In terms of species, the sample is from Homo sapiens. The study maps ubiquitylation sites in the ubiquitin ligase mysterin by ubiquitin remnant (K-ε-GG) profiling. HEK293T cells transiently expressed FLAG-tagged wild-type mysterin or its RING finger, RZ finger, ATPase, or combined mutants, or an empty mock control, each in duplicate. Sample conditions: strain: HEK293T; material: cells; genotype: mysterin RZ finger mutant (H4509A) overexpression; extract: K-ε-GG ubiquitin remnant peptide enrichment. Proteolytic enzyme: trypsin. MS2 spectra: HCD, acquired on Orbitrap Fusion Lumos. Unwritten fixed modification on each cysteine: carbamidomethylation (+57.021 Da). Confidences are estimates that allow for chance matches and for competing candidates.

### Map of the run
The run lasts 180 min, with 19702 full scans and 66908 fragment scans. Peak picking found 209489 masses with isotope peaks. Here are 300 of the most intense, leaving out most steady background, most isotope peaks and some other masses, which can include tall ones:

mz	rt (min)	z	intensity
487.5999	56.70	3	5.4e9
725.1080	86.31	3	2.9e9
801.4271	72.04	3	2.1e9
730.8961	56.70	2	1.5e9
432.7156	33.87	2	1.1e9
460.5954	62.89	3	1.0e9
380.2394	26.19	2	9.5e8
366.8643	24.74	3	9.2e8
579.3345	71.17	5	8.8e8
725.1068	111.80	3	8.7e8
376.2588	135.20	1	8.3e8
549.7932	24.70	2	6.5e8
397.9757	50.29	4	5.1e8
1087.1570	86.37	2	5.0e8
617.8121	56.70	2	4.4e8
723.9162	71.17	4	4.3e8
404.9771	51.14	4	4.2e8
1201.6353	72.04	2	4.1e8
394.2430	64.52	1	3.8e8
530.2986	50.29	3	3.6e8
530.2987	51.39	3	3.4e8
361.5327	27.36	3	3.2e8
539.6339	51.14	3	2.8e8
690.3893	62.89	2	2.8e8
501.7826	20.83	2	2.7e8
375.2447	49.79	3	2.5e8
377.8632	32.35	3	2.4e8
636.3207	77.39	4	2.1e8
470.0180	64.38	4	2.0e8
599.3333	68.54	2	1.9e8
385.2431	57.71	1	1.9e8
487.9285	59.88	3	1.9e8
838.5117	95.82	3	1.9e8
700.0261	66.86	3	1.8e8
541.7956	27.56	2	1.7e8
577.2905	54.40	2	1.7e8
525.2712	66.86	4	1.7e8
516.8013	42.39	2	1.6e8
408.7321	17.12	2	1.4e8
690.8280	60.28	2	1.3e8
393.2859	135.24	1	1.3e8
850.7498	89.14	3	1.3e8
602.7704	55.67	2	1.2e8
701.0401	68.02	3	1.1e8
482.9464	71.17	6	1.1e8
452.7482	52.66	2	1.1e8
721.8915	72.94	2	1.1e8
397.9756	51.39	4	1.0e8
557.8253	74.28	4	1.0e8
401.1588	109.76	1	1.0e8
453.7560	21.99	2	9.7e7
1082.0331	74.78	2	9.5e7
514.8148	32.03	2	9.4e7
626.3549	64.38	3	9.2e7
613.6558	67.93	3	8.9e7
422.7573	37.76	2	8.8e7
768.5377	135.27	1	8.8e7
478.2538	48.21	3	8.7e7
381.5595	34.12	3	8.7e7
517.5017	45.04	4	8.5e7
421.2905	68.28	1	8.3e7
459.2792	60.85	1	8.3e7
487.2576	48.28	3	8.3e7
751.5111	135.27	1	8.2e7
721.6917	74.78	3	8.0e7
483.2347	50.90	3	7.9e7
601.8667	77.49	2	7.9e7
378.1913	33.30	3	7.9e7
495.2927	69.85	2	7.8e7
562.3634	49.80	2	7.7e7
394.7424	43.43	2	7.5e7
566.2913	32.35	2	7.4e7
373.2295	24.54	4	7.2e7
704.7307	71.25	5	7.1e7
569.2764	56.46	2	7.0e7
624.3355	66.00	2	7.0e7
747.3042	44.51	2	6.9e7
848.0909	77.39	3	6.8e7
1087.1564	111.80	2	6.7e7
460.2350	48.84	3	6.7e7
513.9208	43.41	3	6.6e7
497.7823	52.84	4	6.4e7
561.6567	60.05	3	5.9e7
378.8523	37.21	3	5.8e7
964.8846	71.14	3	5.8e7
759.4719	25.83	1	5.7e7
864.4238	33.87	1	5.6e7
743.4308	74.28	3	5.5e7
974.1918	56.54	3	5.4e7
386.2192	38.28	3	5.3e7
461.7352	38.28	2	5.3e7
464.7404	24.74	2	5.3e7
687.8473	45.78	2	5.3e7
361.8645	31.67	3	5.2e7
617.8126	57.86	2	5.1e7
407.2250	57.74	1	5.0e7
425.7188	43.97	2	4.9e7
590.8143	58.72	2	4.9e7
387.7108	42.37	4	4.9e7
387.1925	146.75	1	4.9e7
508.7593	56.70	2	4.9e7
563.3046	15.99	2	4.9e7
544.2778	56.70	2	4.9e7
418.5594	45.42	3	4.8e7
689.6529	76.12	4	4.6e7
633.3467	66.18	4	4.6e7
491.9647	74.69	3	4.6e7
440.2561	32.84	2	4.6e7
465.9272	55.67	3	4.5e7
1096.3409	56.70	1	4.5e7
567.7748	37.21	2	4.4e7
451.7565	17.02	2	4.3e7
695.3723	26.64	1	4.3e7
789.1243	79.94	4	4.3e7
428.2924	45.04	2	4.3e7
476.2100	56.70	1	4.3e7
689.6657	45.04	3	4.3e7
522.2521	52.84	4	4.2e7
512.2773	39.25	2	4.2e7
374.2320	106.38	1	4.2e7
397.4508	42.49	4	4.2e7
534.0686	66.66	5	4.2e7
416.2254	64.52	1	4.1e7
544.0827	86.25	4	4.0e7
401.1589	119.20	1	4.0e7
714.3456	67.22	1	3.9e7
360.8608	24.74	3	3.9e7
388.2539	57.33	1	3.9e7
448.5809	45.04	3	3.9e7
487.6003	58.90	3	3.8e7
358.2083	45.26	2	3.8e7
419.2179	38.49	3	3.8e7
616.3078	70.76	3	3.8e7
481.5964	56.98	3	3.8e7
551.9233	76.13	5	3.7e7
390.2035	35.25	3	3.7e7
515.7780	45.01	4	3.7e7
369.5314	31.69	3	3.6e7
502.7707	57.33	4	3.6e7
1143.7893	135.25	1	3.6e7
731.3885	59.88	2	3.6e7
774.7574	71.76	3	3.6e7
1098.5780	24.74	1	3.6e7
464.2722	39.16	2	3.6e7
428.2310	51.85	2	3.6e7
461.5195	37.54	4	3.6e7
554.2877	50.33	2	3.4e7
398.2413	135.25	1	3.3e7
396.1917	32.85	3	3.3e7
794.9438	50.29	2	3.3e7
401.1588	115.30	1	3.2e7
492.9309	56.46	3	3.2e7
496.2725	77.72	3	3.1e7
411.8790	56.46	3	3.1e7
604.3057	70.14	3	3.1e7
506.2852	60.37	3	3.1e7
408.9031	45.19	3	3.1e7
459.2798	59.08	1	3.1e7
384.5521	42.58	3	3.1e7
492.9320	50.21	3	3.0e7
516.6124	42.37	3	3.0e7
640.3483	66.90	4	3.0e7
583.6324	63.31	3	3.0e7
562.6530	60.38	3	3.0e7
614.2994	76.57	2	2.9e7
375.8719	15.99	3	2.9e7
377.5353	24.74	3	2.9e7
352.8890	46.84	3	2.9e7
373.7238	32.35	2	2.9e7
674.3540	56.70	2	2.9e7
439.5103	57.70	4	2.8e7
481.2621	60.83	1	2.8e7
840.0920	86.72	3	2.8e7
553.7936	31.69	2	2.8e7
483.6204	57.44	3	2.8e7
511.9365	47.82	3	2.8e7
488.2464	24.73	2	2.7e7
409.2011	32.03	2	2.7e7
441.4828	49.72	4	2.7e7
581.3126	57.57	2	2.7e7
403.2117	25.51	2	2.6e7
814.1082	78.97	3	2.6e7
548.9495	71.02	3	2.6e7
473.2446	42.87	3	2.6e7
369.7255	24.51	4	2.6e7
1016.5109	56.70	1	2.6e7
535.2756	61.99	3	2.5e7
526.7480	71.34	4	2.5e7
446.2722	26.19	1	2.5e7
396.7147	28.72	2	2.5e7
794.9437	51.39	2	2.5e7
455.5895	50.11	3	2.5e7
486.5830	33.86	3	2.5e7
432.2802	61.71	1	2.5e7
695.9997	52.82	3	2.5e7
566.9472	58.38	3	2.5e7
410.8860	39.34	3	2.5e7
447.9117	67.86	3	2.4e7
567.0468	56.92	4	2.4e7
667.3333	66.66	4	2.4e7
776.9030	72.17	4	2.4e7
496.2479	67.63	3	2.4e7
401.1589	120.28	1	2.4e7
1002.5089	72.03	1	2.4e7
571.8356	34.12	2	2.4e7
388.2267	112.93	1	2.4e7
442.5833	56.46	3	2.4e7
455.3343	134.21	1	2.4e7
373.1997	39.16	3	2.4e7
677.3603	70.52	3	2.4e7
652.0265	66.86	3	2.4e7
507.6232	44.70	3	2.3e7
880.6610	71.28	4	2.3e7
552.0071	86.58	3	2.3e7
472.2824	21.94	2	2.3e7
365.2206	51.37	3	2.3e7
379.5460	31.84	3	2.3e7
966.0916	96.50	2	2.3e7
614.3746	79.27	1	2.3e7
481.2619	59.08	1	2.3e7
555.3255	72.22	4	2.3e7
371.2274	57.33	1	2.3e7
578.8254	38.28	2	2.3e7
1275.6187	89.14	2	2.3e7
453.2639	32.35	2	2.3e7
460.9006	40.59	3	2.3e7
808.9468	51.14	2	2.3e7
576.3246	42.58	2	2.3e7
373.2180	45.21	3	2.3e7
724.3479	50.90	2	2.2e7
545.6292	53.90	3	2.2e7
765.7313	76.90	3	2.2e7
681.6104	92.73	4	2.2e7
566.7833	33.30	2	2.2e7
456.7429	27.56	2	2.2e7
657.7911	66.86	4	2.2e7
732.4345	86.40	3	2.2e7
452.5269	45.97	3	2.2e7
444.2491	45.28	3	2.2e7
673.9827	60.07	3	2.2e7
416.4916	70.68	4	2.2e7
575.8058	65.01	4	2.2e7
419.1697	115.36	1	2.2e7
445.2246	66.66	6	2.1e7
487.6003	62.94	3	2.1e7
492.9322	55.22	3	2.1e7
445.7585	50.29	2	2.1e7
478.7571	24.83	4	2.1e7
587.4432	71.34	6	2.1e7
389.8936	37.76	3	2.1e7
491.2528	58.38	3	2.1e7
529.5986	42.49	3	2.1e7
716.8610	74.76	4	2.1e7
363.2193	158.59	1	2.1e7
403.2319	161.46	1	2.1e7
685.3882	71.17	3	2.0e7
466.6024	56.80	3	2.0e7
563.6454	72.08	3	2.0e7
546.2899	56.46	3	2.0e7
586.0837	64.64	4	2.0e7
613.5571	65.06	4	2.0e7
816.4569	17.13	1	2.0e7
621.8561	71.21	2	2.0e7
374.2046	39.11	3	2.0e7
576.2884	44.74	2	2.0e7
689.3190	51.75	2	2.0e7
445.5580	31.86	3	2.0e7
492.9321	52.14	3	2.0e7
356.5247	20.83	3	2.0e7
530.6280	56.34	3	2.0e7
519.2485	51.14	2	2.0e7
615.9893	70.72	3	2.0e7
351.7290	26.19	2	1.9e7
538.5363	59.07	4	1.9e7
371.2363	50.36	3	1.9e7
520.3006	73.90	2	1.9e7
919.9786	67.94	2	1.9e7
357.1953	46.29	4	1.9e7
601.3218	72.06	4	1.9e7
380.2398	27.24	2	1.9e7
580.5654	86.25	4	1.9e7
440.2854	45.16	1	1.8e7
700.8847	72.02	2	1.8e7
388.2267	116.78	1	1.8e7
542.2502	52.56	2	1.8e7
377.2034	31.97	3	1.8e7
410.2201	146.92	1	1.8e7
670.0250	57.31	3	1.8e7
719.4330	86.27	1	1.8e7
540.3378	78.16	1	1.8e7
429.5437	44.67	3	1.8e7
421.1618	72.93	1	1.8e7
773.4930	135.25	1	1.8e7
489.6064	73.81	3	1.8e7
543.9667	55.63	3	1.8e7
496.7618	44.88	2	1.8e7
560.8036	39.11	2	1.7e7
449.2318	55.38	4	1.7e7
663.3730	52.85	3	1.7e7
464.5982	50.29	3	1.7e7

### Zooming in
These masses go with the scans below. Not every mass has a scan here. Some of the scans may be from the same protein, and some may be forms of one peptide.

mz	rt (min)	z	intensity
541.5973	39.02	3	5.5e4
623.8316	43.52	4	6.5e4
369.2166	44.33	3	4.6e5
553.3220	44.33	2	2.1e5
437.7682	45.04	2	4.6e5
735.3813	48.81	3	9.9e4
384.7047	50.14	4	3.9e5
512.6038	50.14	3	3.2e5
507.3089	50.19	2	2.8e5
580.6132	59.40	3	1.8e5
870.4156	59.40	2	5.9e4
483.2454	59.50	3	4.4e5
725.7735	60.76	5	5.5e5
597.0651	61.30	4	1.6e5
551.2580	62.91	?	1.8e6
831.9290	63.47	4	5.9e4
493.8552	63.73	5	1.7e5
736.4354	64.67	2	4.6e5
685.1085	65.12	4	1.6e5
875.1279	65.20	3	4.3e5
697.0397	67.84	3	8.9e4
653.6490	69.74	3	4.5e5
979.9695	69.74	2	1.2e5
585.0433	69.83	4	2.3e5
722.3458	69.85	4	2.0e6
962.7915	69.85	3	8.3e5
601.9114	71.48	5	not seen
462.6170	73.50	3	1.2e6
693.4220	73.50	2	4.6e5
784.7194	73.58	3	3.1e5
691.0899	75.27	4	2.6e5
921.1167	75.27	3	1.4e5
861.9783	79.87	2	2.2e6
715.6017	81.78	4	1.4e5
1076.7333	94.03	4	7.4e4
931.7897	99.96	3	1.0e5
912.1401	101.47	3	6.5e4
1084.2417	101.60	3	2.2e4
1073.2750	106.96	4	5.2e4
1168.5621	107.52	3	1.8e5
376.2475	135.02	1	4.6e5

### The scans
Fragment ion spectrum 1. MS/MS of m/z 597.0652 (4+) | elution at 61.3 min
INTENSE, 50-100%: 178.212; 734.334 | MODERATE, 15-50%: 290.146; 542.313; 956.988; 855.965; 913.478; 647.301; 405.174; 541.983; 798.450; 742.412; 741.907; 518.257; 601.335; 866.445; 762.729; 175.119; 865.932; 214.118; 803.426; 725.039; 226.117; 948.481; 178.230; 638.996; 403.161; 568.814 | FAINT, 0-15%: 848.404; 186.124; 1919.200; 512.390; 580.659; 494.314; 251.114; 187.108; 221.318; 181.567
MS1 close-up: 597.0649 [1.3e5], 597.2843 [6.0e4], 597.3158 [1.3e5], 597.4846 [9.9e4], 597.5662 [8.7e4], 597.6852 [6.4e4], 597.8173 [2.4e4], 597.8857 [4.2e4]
Assigned peaks:
| m/z | ion |
|---|---|
| 175.119 | y1 |
| 290.146 | y2 |
| 405.174 | y3 |
| 518.257 | y4 |
| 647.301 | y5 |
| 734.334 | y6 |
| 865.932 | y13^2 |
| 762.729 | y18^3 |
| 214.118 | b2 |
| 251.114 | y4-NH3^2 |
| 186.124 | a2 |
Possible identities:
  VNVDKVLERDQK[+114.0429]LSELDDR 75%
  VNVDK[+114.0429]VLERDQKLSELDDR 25%

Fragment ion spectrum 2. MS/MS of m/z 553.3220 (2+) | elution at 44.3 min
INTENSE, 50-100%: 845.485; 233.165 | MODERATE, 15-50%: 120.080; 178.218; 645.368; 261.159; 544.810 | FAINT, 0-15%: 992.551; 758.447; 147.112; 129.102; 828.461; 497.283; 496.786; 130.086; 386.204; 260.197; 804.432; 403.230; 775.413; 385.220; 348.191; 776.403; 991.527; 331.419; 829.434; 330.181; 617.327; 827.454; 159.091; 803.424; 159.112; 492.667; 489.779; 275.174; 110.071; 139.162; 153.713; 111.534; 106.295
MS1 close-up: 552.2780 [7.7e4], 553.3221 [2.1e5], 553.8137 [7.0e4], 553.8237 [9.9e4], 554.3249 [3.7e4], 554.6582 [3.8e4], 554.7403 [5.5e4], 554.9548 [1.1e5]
Assigned peaks:
| m/z | ion |
|---|---|
| 147.112 | y1 |
| 275.174 | y2 |
| 403.230 | y3 |
| 645.368 | y4 |
| 758.447 | y5 |
| 845.485 | y6 |
| 992.551 | y7 |
| 496.786 | y7^2 |
| 261.159 | b2 |
| 348.191 | b3 |
| 129.102 | y1-H2O |
| 130.086 | y1-NH3 |
| 385.220 | y3-H2O |
| 386.204 | y3-NH3 |
| 828.461 | y6-NH3 |
| 330.181 | b3-H2O |
| 233.165 | a2 |
| 544.810 | parent-NH3^2 |
| 120.080 | imm F |
| 497.283 | y7^2 iso1 |
Possible identities:
  LFSLK[+114.0429]QQK 99%

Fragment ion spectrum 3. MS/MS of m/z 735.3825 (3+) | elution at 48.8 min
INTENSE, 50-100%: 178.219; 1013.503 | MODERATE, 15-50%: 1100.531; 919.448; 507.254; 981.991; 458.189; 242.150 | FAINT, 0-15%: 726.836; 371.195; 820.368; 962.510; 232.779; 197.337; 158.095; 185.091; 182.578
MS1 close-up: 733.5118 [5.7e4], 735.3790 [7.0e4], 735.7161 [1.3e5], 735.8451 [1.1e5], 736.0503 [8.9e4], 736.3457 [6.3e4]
Assigned peaks:
| m/z | ion |
|---|---|
| 820.368 | y7 |
| 919.448 | y8 |
| 981.991 | y16^2 |
| 242.150 | b2 |
| 371.195 | b3 |
| 158.095 | y1-NH3 |
Possible identities:
  IQEFKPSNK[+114.0429]VVQTDETAR 45%
  IQEFK[+114.0429]PSNKVVQTDETAR 15%

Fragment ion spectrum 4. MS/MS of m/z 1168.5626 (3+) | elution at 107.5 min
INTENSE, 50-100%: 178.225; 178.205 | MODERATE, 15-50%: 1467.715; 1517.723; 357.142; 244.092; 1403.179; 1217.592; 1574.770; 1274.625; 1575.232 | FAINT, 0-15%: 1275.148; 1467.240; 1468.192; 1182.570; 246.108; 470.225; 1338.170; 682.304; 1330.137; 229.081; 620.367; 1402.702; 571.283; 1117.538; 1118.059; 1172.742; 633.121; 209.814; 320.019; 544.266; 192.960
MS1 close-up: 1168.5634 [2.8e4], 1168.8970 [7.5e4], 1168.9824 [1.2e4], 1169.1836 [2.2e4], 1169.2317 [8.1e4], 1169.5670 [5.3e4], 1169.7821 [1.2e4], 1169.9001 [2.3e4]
Assigned peaks:
| m/z | ion |
|---|---|
| 620.367 | y6 |
| 1117.538 | y19^2 |
| 1217.592 | y21^2 |
| 1338.170 | y23^2 |
| 1402.702 | y24^2 |
| 1517.723 | y26^2 |
| 229.081 | b2 |
| 357.142 | b3 |
| 470.225 | b4 |
| 571.283 | b5 |
| 682.304 | b6-H2O |
Possible identities:
  [+42.0106]-ADQLTEEQIAEFK[+114.0429]EAFSLFDKDGDGTITTK 60%
  [+42.0106]-ADQLTEEQIAEFKEAFSLFDK[+114.0429]DGDGTITTK 30%

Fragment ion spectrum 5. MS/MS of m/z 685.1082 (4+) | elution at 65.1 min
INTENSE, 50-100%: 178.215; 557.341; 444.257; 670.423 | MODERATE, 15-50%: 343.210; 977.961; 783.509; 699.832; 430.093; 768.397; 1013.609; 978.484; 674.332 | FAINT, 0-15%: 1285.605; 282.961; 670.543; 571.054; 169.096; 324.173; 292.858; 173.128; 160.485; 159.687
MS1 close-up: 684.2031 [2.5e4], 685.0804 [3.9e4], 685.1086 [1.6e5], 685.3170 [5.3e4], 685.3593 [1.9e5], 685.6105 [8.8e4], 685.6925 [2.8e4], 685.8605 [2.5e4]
Assigned peaks:
| m/z | ion |
|---|---|
| 343.210 | y3 |
| 444.257 | y4 |
| 557.341 | y5 |
| 670.423 | y6 |
| 783.509 | y7 |
| 1013.609 | y9 |
| 699.832 | b13^2 |
| 977.961 | b19^2 |
| 169.096 | AP internal |
Possible identities:
  GDK[+114.0429]ADK[+114.0429]ASASAPAPASATEILLTPAR 30%

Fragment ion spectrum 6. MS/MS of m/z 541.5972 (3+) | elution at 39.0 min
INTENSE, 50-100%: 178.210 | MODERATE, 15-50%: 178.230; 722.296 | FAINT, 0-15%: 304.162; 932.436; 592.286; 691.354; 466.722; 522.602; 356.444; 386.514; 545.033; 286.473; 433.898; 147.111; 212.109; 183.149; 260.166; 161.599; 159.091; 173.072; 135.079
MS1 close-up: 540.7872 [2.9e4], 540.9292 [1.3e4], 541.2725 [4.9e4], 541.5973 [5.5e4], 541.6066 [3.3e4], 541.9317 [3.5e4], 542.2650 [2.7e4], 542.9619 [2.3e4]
Assigned peaks:
| m/z | ion |
|---|---|
| 304.162 | y2 |
| 722.296 | y6 |
| 932.436 | y8 |
| 466.722 | y8^2 |
| 592.286 | b4 |
| 691.354 | b5 |
| 161.599 | b2-H2O^2 |
Possible identities:
  K[+114.0429]PDHVPISSEDER 90%

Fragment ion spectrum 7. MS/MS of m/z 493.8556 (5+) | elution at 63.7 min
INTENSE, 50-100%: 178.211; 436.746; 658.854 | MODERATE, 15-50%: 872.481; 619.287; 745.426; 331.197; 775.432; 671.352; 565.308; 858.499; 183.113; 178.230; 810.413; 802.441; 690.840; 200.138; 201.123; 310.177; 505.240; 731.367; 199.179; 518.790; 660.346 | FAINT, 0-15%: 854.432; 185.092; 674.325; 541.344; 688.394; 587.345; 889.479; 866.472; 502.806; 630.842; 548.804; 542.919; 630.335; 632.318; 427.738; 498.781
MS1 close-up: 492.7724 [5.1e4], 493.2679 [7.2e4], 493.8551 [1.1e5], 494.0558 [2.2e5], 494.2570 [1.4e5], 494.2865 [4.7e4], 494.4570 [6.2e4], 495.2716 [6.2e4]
Assigned peaks:
| m/z | ion |
|---|---|
| 331.197 | y3 |
| 688.394 | y7 |
| 775.432 | y8 |
| 872.481 | y9 |
| 436.746 | y9^2 |
| 619.287 | b5 |
| 674.325 | b12^2 |
| 427.738 | y9-H2O^2 |
| 866.472 | y17-H2O^2 |
Possible identities:
  K[+114.0429]GFGDPFSGKDPFVPSSAAKPSK 75%
  KGFGDPFSGK[+114.0429]DPFVPSSAAKPSK 15%

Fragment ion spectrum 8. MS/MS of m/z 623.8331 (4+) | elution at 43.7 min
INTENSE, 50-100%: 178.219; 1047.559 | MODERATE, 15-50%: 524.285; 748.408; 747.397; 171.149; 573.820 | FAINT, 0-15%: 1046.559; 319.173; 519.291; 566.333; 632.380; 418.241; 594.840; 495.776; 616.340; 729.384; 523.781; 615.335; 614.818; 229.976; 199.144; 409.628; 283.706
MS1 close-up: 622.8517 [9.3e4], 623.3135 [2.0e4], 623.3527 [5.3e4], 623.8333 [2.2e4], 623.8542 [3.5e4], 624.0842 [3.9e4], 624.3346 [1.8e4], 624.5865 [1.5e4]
Assigned peaks:
| m/z | ion |
|---|---|
| 1046.559 | y19^2 |
| 495.776 | b10^2 |
| 1047.559 | b11 |
| 524.285 | b11^2 |
| 573.820 | b12^2 |
Possible identities:
  LSSLEKAGFGGVLLYIDPCDLPK 60%

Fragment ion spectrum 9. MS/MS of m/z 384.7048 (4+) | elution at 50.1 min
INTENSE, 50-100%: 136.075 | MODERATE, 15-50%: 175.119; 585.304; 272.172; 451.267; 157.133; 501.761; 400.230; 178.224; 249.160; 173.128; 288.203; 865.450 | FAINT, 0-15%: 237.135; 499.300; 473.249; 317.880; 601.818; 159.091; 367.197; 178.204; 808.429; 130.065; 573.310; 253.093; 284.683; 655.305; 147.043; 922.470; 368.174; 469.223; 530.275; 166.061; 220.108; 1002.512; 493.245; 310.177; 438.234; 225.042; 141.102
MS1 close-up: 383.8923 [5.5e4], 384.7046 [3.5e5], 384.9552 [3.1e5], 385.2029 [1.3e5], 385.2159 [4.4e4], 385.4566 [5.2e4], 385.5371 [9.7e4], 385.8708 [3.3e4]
Assigned peaks:
| m/z | ion |
|---|---|
| 175.119 | y1 |
| 288.203 | y2 |
| 451.267 | y3 |
| 922.470 | y6 |
| 530.275 | y7^2 |
| 249.160 | a2 |
| 136.075 | imm Y |
Possible identities:
  YLSLHDNK[+114.0429]YIR 99%

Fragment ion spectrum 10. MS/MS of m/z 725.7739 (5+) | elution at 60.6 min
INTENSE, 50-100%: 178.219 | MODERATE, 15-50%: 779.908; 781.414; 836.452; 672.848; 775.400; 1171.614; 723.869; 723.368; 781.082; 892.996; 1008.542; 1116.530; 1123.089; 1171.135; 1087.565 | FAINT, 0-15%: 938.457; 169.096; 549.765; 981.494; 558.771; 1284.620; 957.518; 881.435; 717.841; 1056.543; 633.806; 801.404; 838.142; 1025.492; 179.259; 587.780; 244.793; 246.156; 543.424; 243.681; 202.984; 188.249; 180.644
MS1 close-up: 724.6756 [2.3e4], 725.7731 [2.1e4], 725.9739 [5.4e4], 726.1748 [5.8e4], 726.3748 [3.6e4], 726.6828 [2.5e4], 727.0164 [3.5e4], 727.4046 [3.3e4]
Assigned peaks:
| m/z | ion |
|---|---|
| 672.848 | y11^2 |
| 723.368 | y12^2 |
| 779.908 | y13^2 |
| 836.452 | y14^2 |
| 892.996 | y15^2 |
| 957.518 | y16^2 |
| 781.082 | y21^3 |
| 1116.530 | b11 |
| 558.771 | b11^2 |
| 1284.620 | b13 |
| 549.765 | b11-H2O^2 |
| 633.806 | b13-H2O^2 |
| 169.096 | AP internal |
| 723.869 | y12^2 iso1 |
| 781.414 | y21^3 iso1 |
Possible identities:
  GDK[+114.0429]ADKASASAPAPASATEILLTPAREEQPPQHR 35%
  GDKADK[+114.0429]ASASAPAPASATEILLTPAREEQPPQHR 25%

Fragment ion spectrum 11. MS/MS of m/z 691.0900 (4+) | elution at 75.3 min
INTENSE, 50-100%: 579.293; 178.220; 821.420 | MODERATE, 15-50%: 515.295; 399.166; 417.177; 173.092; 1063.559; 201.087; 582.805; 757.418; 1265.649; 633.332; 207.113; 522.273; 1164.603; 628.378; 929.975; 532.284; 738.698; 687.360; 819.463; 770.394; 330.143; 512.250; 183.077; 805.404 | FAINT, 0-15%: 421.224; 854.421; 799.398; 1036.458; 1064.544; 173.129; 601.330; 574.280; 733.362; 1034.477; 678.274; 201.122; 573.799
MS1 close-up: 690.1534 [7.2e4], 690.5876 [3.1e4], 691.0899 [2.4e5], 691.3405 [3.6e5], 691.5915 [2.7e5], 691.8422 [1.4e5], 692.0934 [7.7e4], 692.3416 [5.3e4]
Assigned peaks:
| m/z | ion |
|---|---|
| 421.224 | y3 |
| 522.273 | y4 |
| 579.293 | y5 |
| 821.420 | y7 |
| 1063.559 | y8 |
| 532.284 | y8^2 |
| 1164.603 | y9 |
| 582.805 | y9^2 |
| 1265.649 | y10 |
| 633.332 | y10^2 |
| 738.698 | y19^3 |
| 805.404 | y21^3 |
| 854.421 | y22^3 |
| 201.087 | b2 |
| 515.295 | y5-CH4SO |
| 628.378 | y6-CH4SO |
| 757.418 | y7-CH4SO |
| 573.799 | y9-H2O^2 |
| 601.330 | y10-CH4SO^2 |
| 183.077 | b2-H2O |
| 330.143 | b3-H2O |
| 417.177 | b4-H2O |
| 1036.458 | b9-NH3 |
| 173.092 | a2 |
| 173.129 | SL-CO internal |
| 201.122 | SL internal |
| 574.280 | TTK[+114.0429]E internal |
Possible identities:
  EAFSLFDKDGDGTITTK[+114.0429]ELGTVM[+15.9949]R 90%

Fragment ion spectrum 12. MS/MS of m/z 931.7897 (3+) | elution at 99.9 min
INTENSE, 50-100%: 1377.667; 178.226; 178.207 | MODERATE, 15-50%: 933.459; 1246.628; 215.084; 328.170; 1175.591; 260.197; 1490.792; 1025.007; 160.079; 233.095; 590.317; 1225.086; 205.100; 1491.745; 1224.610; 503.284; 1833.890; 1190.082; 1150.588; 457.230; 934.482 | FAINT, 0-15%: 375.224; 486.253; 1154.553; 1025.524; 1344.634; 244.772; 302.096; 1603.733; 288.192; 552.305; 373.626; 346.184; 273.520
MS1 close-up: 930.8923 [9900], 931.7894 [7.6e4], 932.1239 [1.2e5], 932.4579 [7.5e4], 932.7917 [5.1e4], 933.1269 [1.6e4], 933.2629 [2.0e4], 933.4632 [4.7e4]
Assigned peaks:
| m/z | ion |
|---|---|
| 260.197 | y2 |
| 375.224 | y3 |
| 503.284 | y5 |
| 590.317 | y6 |
| 933.459 | y9 |
| 1175.591 | y10 |
| 1246.628 | y11 |
| 1377.667 | y12 |
| 1833.890 | y16 |
| 1224.610 | y22^2 |
| 233.095 | b2 |
| 346.184 | b3 |
| 486.253 | y5-NH3 |
| 215.084 | b2-H2O |
| 328.170 | b3-H2O |
| 205.100 | a2 |
| 457.230 | LDDL internal |
Possible identities:
  MTLADDVTLDDLIMAK[+114.0429]DDLSGADIK 90%

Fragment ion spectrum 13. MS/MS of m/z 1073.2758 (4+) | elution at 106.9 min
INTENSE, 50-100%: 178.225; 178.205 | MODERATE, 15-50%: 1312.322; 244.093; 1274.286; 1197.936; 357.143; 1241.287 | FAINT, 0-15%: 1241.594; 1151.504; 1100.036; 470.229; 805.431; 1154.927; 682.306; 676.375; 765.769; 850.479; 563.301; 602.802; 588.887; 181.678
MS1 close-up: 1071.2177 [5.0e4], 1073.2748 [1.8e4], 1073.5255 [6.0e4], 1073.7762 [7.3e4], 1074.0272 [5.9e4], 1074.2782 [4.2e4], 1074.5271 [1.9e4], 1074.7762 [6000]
Assigned peaks:
| m/z | ion |
|---|---|
| 563.301 | y5 |
| 676.375 | y6 |
| 805.431 | y7 |
| 1274.286 | y33^3 |
| 357.143 | b3 |
| 470.229 | b4 |
| 682.306 | b6-H2O |
Possible identities:
  [+42.0106]-ADQLTEEQIAEFKEAFSLFDKDGDGTITTK[+114.0429]ELGTVMR 20%
  [+42.0106]-ADQLTEEQIAEFKEAFSLFDK[+114.0429]DGDGTITTKELGTVMR 20%
  [+42.0106]-ADQLTEEQIAEFK[+114.0429]EAFSLFDKDGDGTITTKELGTVMR 20%

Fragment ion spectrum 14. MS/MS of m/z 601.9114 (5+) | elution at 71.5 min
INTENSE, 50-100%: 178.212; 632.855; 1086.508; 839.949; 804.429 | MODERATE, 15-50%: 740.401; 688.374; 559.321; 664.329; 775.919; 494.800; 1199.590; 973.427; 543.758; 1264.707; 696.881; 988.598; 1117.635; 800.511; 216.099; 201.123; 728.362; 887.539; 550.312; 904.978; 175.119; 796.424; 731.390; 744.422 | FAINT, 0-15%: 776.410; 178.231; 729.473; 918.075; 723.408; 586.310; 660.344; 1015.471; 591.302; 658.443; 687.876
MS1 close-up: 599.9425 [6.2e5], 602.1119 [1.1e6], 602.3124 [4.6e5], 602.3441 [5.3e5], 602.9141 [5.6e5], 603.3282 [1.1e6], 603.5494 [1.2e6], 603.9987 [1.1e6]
Assigned peaks:
| m/z | ion |
|---|---|
| 175.119 | y1 |
| 658.443 | y4 |
| 729.473 | y5 |
| 800.511 | y6 |
| 887.539 | y7 |
| 988.598 | y8 |
| 494.800 | y8^2 |
| 1117.635 | y9 |
| 559.321 | y9^2 |
| 1264.707 | y10 |
| 632.855 | y10^2 |
| 696.881 | y11^2 |
| 740.401 | y12^2 |
| 775.919 | y13^2 |
| 804.429 | y14^2 |
| 839.949 | y15^2 |
| 201.123 | b2 |
| 1015.471 | b9 |
| 1086.508 | b10 |
| 543.758 | b10^2 |
| 1199.590 | b11 |
| 664.329 | b12^2 |
| 728.362 | b14^2 |
| 550.312 | y9-H2O^2 |
| 687.876 | y11-H2O^2 |
| 688.374 | y11-NH3^2 |
| 731.390 | y12-H2O^2 |
| 216.099 | SQ internal |
Possible identities:
  LSELDDRADALQAGASQFETSAAK[+114.0429]LKR 55%
  LSELDDRADALQAGASQFETSAAKLK[+114.0429]R 45%

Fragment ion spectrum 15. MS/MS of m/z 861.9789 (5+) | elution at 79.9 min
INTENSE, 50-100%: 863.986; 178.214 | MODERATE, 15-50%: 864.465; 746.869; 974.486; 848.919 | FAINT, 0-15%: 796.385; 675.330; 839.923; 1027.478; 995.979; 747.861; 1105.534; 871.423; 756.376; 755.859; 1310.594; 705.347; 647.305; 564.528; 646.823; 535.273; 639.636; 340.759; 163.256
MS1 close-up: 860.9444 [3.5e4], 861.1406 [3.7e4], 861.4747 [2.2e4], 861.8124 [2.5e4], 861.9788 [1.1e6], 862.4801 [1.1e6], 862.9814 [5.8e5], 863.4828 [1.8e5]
Assigned peaks: -
Possible identities: unidentified

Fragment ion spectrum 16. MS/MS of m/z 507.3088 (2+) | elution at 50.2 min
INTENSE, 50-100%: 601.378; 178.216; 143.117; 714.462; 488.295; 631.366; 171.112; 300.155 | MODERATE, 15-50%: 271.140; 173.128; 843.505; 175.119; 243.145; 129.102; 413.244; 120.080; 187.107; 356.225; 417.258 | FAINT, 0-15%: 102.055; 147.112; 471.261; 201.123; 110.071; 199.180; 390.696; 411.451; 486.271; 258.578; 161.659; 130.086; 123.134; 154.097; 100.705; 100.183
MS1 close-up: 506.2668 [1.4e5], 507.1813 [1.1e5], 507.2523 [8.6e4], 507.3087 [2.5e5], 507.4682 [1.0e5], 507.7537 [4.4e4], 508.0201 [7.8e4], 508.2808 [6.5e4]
Assigned peaks:
| m/z | ion |
|---|---|
| 175.119 | y1 |
| 417.258 | y2 |
| 488.295 | y3 |
| 601.378 | y4 |
| 714.462 | y5 |
| 843.505 | y6 |
| 171.112 | b2 |
| 300.155 | b3 |
| 413.244 | b4 |
| 471.261 | y3-NH3 |
| 143.117 | a2 |
| 102.055 | imm E |
Possible identities:
  GLEILAK[+114.0429]R 99%

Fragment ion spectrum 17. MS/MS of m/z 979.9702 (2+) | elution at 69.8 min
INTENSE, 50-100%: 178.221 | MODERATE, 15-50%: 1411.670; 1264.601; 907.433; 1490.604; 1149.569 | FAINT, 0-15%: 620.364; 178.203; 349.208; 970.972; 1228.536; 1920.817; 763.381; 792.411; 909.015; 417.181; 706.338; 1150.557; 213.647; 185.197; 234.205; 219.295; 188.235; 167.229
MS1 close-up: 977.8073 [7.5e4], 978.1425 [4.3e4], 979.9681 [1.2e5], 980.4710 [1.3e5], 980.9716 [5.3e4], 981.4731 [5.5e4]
Assigned peaks:
| m/z | ion |
|---|---|
| 349.208 | y3 |
| 620.364 | y6 |
| 792.411 | y8 |
| 907.433 | y9 |
| 1149.569 | y10 |
| 1264.601 | y11 |
| 1411.670 | y12 |
| 706.338 | y12^2 |
| 417.181 | b4-H2O |
| 970.972 | parent-H2O^2 |
Possible identities:
  EAFSLFDK[+114.0429]DGDGTITTK 90%

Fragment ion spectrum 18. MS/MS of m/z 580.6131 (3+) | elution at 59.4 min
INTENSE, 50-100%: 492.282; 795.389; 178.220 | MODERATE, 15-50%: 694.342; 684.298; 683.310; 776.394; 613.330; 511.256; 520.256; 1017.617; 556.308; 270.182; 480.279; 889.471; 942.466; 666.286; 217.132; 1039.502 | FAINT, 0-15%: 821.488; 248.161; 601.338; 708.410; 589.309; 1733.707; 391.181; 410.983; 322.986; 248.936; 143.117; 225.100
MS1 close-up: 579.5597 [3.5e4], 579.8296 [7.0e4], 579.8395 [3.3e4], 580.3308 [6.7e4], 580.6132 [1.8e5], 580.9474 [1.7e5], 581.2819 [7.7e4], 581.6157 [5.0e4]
Assigned peaks:
| m/z | ion |
|---|---|
| 248.161 | y2 |
| 492.282 | y4 |
| 694.342 | y6 |
| 795.389 | y7 |
| 942.466 | y8 |
| 1039.502 | y9 |
| 520.256 | y9^2 |
| 511.256 | y9-H2O^2 |
| 683.310 | b5-H2O |
| 684.298 | b5-NH3 |
| 391.181 | b6-NH3^2 |
Possible identities:
  QTK[+114.0429]NDPFTSDPFTK 90%

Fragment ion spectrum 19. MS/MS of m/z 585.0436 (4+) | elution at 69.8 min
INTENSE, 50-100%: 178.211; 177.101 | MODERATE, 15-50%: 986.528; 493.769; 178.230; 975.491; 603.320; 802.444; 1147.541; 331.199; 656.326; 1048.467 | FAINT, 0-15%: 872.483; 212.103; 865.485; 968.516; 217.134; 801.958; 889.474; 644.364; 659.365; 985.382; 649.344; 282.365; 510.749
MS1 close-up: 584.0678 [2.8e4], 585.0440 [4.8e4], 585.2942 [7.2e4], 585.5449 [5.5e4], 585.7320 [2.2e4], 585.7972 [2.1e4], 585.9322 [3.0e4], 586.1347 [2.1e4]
Assigned peaks:
| m/z | ion |
|---|---|
| 331.199 | y3 |
| 802.444 | y7 |
| 889.474 | y8 |
| 986.528 | y9 |
| 493.769 | y9^2 |
| 968.516 | y9-H2O |
| 177.101 | a2 |
Possible identities:
  GFGDPFSGKDPFVPSSAAK[+114.0429]PSK 60%

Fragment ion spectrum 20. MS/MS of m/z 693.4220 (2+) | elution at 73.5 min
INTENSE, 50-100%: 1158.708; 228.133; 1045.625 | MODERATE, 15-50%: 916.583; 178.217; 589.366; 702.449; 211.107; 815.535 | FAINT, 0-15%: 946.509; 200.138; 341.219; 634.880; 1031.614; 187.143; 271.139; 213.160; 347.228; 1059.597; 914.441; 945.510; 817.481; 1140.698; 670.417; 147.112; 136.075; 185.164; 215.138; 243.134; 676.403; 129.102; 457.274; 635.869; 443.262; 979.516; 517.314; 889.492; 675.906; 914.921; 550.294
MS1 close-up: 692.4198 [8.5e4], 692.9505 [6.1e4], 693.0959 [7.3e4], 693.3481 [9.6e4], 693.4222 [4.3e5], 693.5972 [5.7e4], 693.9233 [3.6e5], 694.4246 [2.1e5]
Assigned peaks:
| m/z | ion |
|---|---|
| 147.112 | y1 |
| 347.228 | y3 |
| 589.366 | y4 |
| 702.449 | y5 |
| 815.535 | y6 |
| 916.583 | y7 |
| 1045.625 | y8 |
| 1158.708 | y9 |
| 228.133 | b2 |
| 341.219 | b3 |
| 129.102 | y1-H2O |
| 1140.698 | y9-H2O |
| 634.880 | y10-H2O^2 |
| 211.107 | b2-NH3 |
| 200.138 | a2 |
| 187.143 | TI-CO internal |
| 215.138 | TI internal |
| 243.134 | LE internal |
| 443.262 | IK[+114.0429]S internal |
Possible identities:
  VQLETIIK[+114.0429]SLK 99%

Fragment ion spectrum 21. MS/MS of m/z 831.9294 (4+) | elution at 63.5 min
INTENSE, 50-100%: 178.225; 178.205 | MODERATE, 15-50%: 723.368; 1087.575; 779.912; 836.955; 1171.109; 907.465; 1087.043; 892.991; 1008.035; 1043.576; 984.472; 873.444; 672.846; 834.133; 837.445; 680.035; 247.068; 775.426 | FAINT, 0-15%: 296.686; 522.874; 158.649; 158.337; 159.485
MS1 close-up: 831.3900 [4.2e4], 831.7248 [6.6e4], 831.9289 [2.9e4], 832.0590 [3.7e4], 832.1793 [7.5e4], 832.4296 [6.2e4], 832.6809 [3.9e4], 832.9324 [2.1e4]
Assigned peaks:
| m/z | ion |
|---|---|
| 672.846 | y11^2 |
| 723.368 | y12^2 |
| 779.912 | y13^2 |
| 892.991 | y15^2 |
| 1008.035 | y17^2 |
| 1043.576 | y18^2 |
| 1171.109 | y21^2 |
| 984.472 | b10 |
| 873.444 | y7-H2O |
Possible identities:
  ADK[+114.0429]ASASAPAPASATEILLTPAREEQPPQHR 60%

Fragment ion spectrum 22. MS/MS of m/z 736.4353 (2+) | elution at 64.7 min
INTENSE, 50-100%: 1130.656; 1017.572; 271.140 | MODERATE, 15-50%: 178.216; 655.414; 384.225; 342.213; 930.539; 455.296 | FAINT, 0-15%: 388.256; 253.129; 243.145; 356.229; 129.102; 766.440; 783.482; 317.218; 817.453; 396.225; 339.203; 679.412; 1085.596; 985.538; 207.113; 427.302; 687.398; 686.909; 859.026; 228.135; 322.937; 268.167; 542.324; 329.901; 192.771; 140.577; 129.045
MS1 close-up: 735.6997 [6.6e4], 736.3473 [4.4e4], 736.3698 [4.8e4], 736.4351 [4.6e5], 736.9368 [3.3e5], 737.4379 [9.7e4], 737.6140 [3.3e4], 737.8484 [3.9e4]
Assigned peaks:
| m/z | ion |
|---|---|
| 317.218 | y3 |
| 388.256 | y4 |
| 655.414 | y7 |
| 783.482 | y8 |
| 930.539 | y9 |
| 1017.572 | y10 |
| 1130.656 | y11 |
| 686.909 | y12^2 |
| 342.213 | b2 |
| 455.296 | b3 |
| 542.324 | b4 |
| 817.453 | b6 |
| 985.538 | b8 |
| 129.102 | y1-H2O |
| 766.440 | y8-NH3 |
| 427.302 | a3 |
| 228.135 | VAG internal |
| 268.167 | PAV internal |
| 339.203 | PAVA internal |
| 356.229 | K[+114.0429]I internal |
| 396.225 | QPAV internal |
Possible identities:
  VK[+114.0429]ISFQPAVAGIK 99%

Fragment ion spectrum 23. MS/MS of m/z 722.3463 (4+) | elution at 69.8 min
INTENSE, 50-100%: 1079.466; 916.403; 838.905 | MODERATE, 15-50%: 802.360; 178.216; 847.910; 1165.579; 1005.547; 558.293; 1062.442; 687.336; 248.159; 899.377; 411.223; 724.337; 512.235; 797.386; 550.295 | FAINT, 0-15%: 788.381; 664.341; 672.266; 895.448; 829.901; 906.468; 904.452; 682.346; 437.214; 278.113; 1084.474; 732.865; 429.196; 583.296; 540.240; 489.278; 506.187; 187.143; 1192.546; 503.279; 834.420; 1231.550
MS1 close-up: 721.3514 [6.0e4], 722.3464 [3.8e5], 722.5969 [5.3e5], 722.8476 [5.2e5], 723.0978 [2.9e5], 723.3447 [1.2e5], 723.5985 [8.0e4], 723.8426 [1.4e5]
Assigned peaks:
| m/z | ion |
|---|---|
| 248.159 | y2 |
| 411.223 | y3 |
| 558.293 | y4 |
| 687.336 | y5 |
| 802.360 | y6 |
| 916.403 | y7 |
| 1079.466 | y8 |
| 540.240 | y8^2 |
| 1192.546 | y9 |
| 437.214 | b4 |
| 550.295 | b5 |
| 664.341 | b6 |
| 906.468 | b7 |
| 1005.547 | b8 |
| 503.279 | b8^2 |
| 1165.579 | b9 |
| 583.296 | b9^2 |
| 682.346 | b11^2 |
| 732.865 | b12^2 |
| 797.386 | b13^2 |
| 847.910 | b14^2 |
| 904.452 | b15^2 |
| 899.377 | y7-NH3 |
| 1062.442 | y8-NH3 |
| 788.381 | b13-H2O^2 |
| 838.905 | b14-H2O^2 |
| 895.448 | b15-H2O^2 |
| 278.113 | YN internal |
| 429.196 | PTTE internal |
| 506.187 | NDEF internal |
Possible identities:
  IDAHLNK[+114.0429]VCPTTETIYNDEFYTK 99%

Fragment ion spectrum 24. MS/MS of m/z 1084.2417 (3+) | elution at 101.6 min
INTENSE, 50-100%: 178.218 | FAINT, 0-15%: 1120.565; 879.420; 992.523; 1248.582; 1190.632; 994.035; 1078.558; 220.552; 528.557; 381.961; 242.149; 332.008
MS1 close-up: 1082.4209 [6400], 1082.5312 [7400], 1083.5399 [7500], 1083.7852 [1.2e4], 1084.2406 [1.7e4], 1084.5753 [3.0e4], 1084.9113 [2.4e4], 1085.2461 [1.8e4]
Assigned peaks:
| m/z | ion |
|---|---|
| 879.420 | y8 |
| 992.523 | y9 |
| 1120.565 | y10 |
| 994.035 | y18^2 |
| 242.149 | b2 |
| 1078.558 | parent-NH3^3 |
Possible identities:
  QLFK[+114.0429]ELYIDPSKVDNLLQLGFTAQEAR 50%
  QLFKELYIDPSK[+114.0429]VDNLLQLGFTAQEAR 10%

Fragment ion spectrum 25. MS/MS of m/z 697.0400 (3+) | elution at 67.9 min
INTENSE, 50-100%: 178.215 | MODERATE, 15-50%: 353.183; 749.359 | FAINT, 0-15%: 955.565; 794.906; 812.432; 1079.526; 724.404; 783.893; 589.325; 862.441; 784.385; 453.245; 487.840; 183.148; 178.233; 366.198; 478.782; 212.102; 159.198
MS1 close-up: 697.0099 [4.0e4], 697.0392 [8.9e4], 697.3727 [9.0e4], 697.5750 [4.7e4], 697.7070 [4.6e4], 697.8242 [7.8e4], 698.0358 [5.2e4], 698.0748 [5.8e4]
Assigned peaks:
| m/z | ion |
|---|---|
| 724.404 | y7 |
| 812.432 | y14^2 |
| 353.183 | b3 |
Possible identities:
  [-17.0265]-QLQLGK[+114.0429]TLEEQGVAHNVK 60%

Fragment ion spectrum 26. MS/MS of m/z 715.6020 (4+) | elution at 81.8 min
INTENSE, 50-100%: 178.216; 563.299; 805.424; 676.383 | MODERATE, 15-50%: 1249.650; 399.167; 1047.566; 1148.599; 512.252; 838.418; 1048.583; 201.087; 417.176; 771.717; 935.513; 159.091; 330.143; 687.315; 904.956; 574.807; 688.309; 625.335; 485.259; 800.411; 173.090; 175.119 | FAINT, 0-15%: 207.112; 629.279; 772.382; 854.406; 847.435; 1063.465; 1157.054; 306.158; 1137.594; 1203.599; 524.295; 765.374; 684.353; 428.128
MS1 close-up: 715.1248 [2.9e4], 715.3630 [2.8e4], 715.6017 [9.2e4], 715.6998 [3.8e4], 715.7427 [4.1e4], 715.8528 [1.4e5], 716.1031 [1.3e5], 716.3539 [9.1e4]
Assigned peaks:
| m/z | ion |
|---|---|
| 175.119 | y1 |
| 306.158 | y2 |
| 563.299 | y5 |
| 676.383 | y6 |
| 805.424 | y7 |
| 1047.566 | y8 |
| 1148.599 | y9 |
| 574.807 | y9^2 |
| 1249.650 | y10 |
| 625.335 | y10^2 |
| 201.087 | b2 |
| 838.418 | y15-NH3^2 |
| 330.143 | b3-H2O |
| 417.176 | b4-H2O |
| 173.090 | a2 |
Possible identities:
  EAFSLFDK[+114.0429]DGDGTITTK[+114.0429]ELGTVMR 35%

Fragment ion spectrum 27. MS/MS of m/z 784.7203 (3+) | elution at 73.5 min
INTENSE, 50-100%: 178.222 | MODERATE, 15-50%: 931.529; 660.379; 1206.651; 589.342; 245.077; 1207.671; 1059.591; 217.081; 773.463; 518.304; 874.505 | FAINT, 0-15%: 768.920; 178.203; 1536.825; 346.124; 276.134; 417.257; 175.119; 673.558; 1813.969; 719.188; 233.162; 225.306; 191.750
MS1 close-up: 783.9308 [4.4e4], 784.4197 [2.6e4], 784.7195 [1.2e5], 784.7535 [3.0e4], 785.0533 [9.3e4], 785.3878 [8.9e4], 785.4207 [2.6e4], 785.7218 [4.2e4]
Assigned peaks: -
Possible identities: none found

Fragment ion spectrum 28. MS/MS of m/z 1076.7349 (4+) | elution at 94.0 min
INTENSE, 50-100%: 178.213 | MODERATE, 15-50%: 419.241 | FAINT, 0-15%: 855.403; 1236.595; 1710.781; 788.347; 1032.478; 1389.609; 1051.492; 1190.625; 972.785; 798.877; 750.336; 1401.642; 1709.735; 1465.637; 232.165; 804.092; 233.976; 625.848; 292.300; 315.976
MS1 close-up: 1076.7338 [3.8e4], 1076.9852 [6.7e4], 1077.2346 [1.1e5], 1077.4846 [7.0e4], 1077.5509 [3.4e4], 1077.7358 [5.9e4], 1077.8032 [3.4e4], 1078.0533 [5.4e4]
Assigned peaks:
| m/z | ion |
|---|---|
| 419.241 | y3 |
| 750.336 | y6 |
| 1236.595 | y9 |
| 855.403 | y14^2 |
| 788.347 | b8 |
| 1032.478 | b10 |
| 1389.609 | b13 |
Possible identities:
  GADPFKGDPFQNDPFAEQQTTSTDPFGGDPFK[+114.0429]ESDPFR 60%

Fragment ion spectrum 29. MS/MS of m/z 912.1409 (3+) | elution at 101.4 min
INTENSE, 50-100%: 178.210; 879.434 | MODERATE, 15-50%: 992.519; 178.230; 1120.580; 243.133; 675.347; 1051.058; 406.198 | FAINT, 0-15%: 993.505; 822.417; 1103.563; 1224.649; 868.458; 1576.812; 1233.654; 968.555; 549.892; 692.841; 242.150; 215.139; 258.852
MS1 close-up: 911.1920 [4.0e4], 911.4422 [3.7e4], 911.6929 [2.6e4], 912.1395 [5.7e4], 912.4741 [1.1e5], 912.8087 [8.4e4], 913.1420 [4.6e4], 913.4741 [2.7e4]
Assigned peaks:
| m/z | ion |
|---|---|
| 675.347 | y6 |
| 822.417 | y7 |
| 879.434 | y8 |
| 992.519 | y9 |
| 1120.580 | y10 |
| 1233.654 | y11 |
| 1051.058 | y18^2 |
| 243.133 | b2 |
| 406.198 | b3 |
| 1103.563 | y10-NH3 |
| 215.139 | a2 |
| 242.150 | LQ internal |
Possible identities:
  ELYIDPSK[+114.0429]VDNLLQLGFTAQEAR 90%

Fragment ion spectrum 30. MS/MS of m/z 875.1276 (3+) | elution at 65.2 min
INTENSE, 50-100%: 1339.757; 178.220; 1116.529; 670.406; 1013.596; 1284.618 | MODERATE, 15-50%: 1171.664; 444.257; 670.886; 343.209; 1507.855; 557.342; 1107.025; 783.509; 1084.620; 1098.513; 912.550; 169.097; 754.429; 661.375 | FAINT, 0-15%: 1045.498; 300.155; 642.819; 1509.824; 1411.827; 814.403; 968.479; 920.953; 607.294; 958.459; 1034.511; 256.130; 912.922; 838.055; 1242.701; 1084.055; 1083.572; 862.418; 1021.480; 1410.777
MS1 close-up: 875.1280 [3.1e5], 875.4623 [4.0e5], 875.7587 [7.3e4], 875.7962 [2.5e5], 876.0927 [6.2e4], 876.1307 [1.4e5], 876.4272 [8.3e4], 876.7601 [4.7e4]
Assigned peaks:
| m/z | ion |
|---|---|
| 343.209 | y3 |
| 444.257 | y4 |
| 557.342 | y5 |
| 783.509 | y7 |
| 912.550 | y8 |
| 1013.596 | y9 |
| 1171.664 | y11 |
| 1242.701 | y12 |
| 1339.757 | y13 |
| 1410.777 | y14 |
| 1507.855 | y15 |
| 754.429 | y15^2 |
| 958.459 | b9 |
| 1045.498 | b10 |
| 1116.529 | b11 |
| 607.294 | b12^2 |
| 1284.618 | b13 |
| 642.819 | b13^2 |
| 661.375 | y13-H2O^2 |
| 1098.513 | b11-H2O |
| 968.479 | b20-H2O^2 |
| 169.097 | AP internal |
| 256.130 | SAP internal |
Possible identities:
  GDKADK[+114.0429]ASASAPAPASATEILLTPAR 60%
  GDK[+114.0429]ADKASASAPAPASATEILLTPAR 40%

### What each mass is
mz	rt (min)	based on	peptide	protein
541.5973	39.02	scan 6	K[+114.0429]PDHVPISSEDER	UBA6
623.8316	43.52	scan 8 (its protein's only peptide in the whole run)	LSSLEKAGFGGVLLYIDPCDLPK (uncertain)	NAALADL2, if the peptide is right (rests on one peptide)
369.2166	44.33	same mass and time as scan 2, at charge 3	LFSLK[+114.0429]QQK	UBE2M
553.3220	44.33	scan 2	LFSLK[+114.0429]QQK	UBE2M
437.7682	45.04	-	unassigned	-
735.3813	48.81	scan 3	IQEFKPSNK[+114.0429]VVQTDETAR (only a guess)	UBA6, if the peptide is right
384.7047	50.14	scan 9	YLSLHDNK[+114.0429]YIR	WDR82
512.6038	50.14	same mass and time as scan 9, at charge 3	YLSLHDNK[+114.0429]YIR	WDR82
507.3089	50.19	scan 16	GLEILAK[+114.0429]R	NUB1
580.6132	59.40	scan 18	QTK[+114.0429]NDPFTSDPFTK	EPS15L1
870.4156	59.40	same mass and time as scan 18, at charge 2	QTK[+114.0429]NDPFTSDPFTK	EPS15L1
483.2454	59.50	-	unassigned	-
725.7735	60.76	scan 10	GDK[+114.0429]ADKASASAPAPASATEILLTPAREEQPPQHR (only a guess)	ITM2C, if the peptide is right
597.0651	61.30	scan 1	VNVDKVLERDQK[+114.0429]LSELDDR (site uncertain)	VAMP2 (or a close relative)
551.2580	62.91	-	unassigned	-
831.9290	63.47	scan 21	ADK[+114.0429]ASASAPAPASATEILLTPAREEQPPQHR (uncertain)	ITM2C, if the peptide is right
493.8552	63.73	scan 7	K[+114.0429]GFGDPFSGKDPFVPSSAAKPSK (site uncertain)	EPS15L1
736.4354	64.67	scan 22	VK[+114.0429]ISFQPAVAGIK	ITM2C
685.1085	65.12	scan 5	GDK[+114.0429]ADK[+114.0429]ASASAPAPASATEILLTPAR (only a guess)	ITM2C, if the peptide is right
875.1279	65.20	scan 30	GDKADK[+114.0429]ASASAPAPASATEILLTPAR (site uncertain)	ITM2C
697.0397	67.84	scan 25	[-17.0265]-QLQLGK[+114.0429]TLEEQGVAHNVK (uncertain)	NUB1, if the peptide is right
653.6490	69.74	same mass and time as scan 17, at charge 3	EAFSLFDK[+114.0429]DGDGTITTK	CALM1
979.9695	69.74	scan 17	EAFSLFDK[+114.0429]DGDGTITTK	CALM1
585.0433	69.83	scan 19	GFGDPFSGKDPFVPSSAAK[+114.0429]PSK (uncertain)	EPS15L1, if the peptide is right
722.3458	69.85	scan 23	IDAHLNK[+114.0429]VCPTTETIYNDEFYTK	UBA6
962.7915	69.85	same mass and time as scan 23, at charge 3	IDAHLNK[+114.0429]VCPTTETIYNDEFYTK	UBA6
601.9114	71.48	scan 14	LSELDDRADALQAGASQFETSAAK[+114.0429]LKR (site uncertain)	VAMP2 (or a close relative)
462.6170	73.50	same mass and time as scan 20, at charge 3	VQLETIIK[+114.0429]SLK	EPS15L1
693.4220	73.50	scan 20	VQLETIIK[+114.0429]SLK	EPS15L1
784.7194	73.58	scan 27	unassigned	-
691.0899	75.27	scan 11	EAFSLFDKDGDGTITTK[+114.0429]ELGTVM[+15.9949]R	CALM1
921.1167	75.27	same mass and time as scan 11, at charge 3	EAFSLFDKDGDGTITTK[+114.0429]ELGTVM[+15.9949]R	CALM1
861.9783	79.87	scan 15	unassigned	-
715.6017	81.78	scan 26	EAFSLFDK[+114.0429]DGDGTITTK[+114.0429]ELGTVMR (only a guess)	CALM1, if the peptide is right
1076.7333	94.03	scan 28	GADPFKGDPFQNDPFAEQQTTSTDPFGGDPFK[+114.0429]ESDPFR (uncertain)	EPS15L1, if the peptide is right
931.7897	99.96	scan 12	MTLADDVTLDDLIMAK[+114.0429]DDLSGADIK	PSMC1
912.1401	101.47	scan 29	ELYIDPSK[+114.0429]VDNLLQLGFTAQEAR	NUB1
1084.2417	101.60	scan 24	QLFK[+114.0429]ELYIDPSKVDNLLQLGFTAQEAR (only a guess)	NUB1, if the peptide is right
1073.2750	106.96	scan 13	[+42.0106]-ADQLTEEQIAEFKEAFSLFDKDGDGTITTK[+114.0429]ELGTVMR (only a guess)	CALM1, if the peptide is right
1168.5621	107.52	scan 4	[+42.0106]-ADQLTEEQIAEFK[+114.0429]EAFSLFDKDGDGTITTK (site uncertain)	CALM1
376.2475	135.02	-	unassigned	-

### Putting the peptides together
- Scans 1 and 14: 2 peptides of Vesicle-associated membrane protein 2 (VAMP2, P63027). These scans cover residues 48-86 of its 116 residues. Each could also come from a close relative.
- Scans 4, 11 and 17: 3 peptides of Calmodulin-1 (CALM1, P0DP23). These scans cover residues 2-38 of its 149 residues. Scans 13 and 26 may belong here too.
- Scans 6 and 23: 2 peptides of Ubiquitin-like modifier-activating enzyme 6 (UBA6, A0AVT1). These scans cover residues 538-560 and 810-822 of its 1052 residues. Scan 3 may belong here too.
- Scans 7, 18 and 20: 3 peptides of Epidermal growth factor receptor substrate 15-like 1 (EPS15L1, Q9UBC2). These scans cover residues 524-534, 681-694 and 829-851 of its 864 residues. Scans 19 and 28 may belong here too.
- Scans 16 and 29: 2 peptides of NEDD8 ultimate buster 1 (NUB1, Q9Y5A7). These scans cover residues 192-199 and 372-394 of its 615 residues. Scans 24 and 25 may belong here too.
- Scans 22 and 30: 2 peptides of Integral membrane protein 2C (ITM2C, Q9NQX7). These scans cover residues 2-40 of its 267 residues. Scans 5, 10 and 21 may belong here too.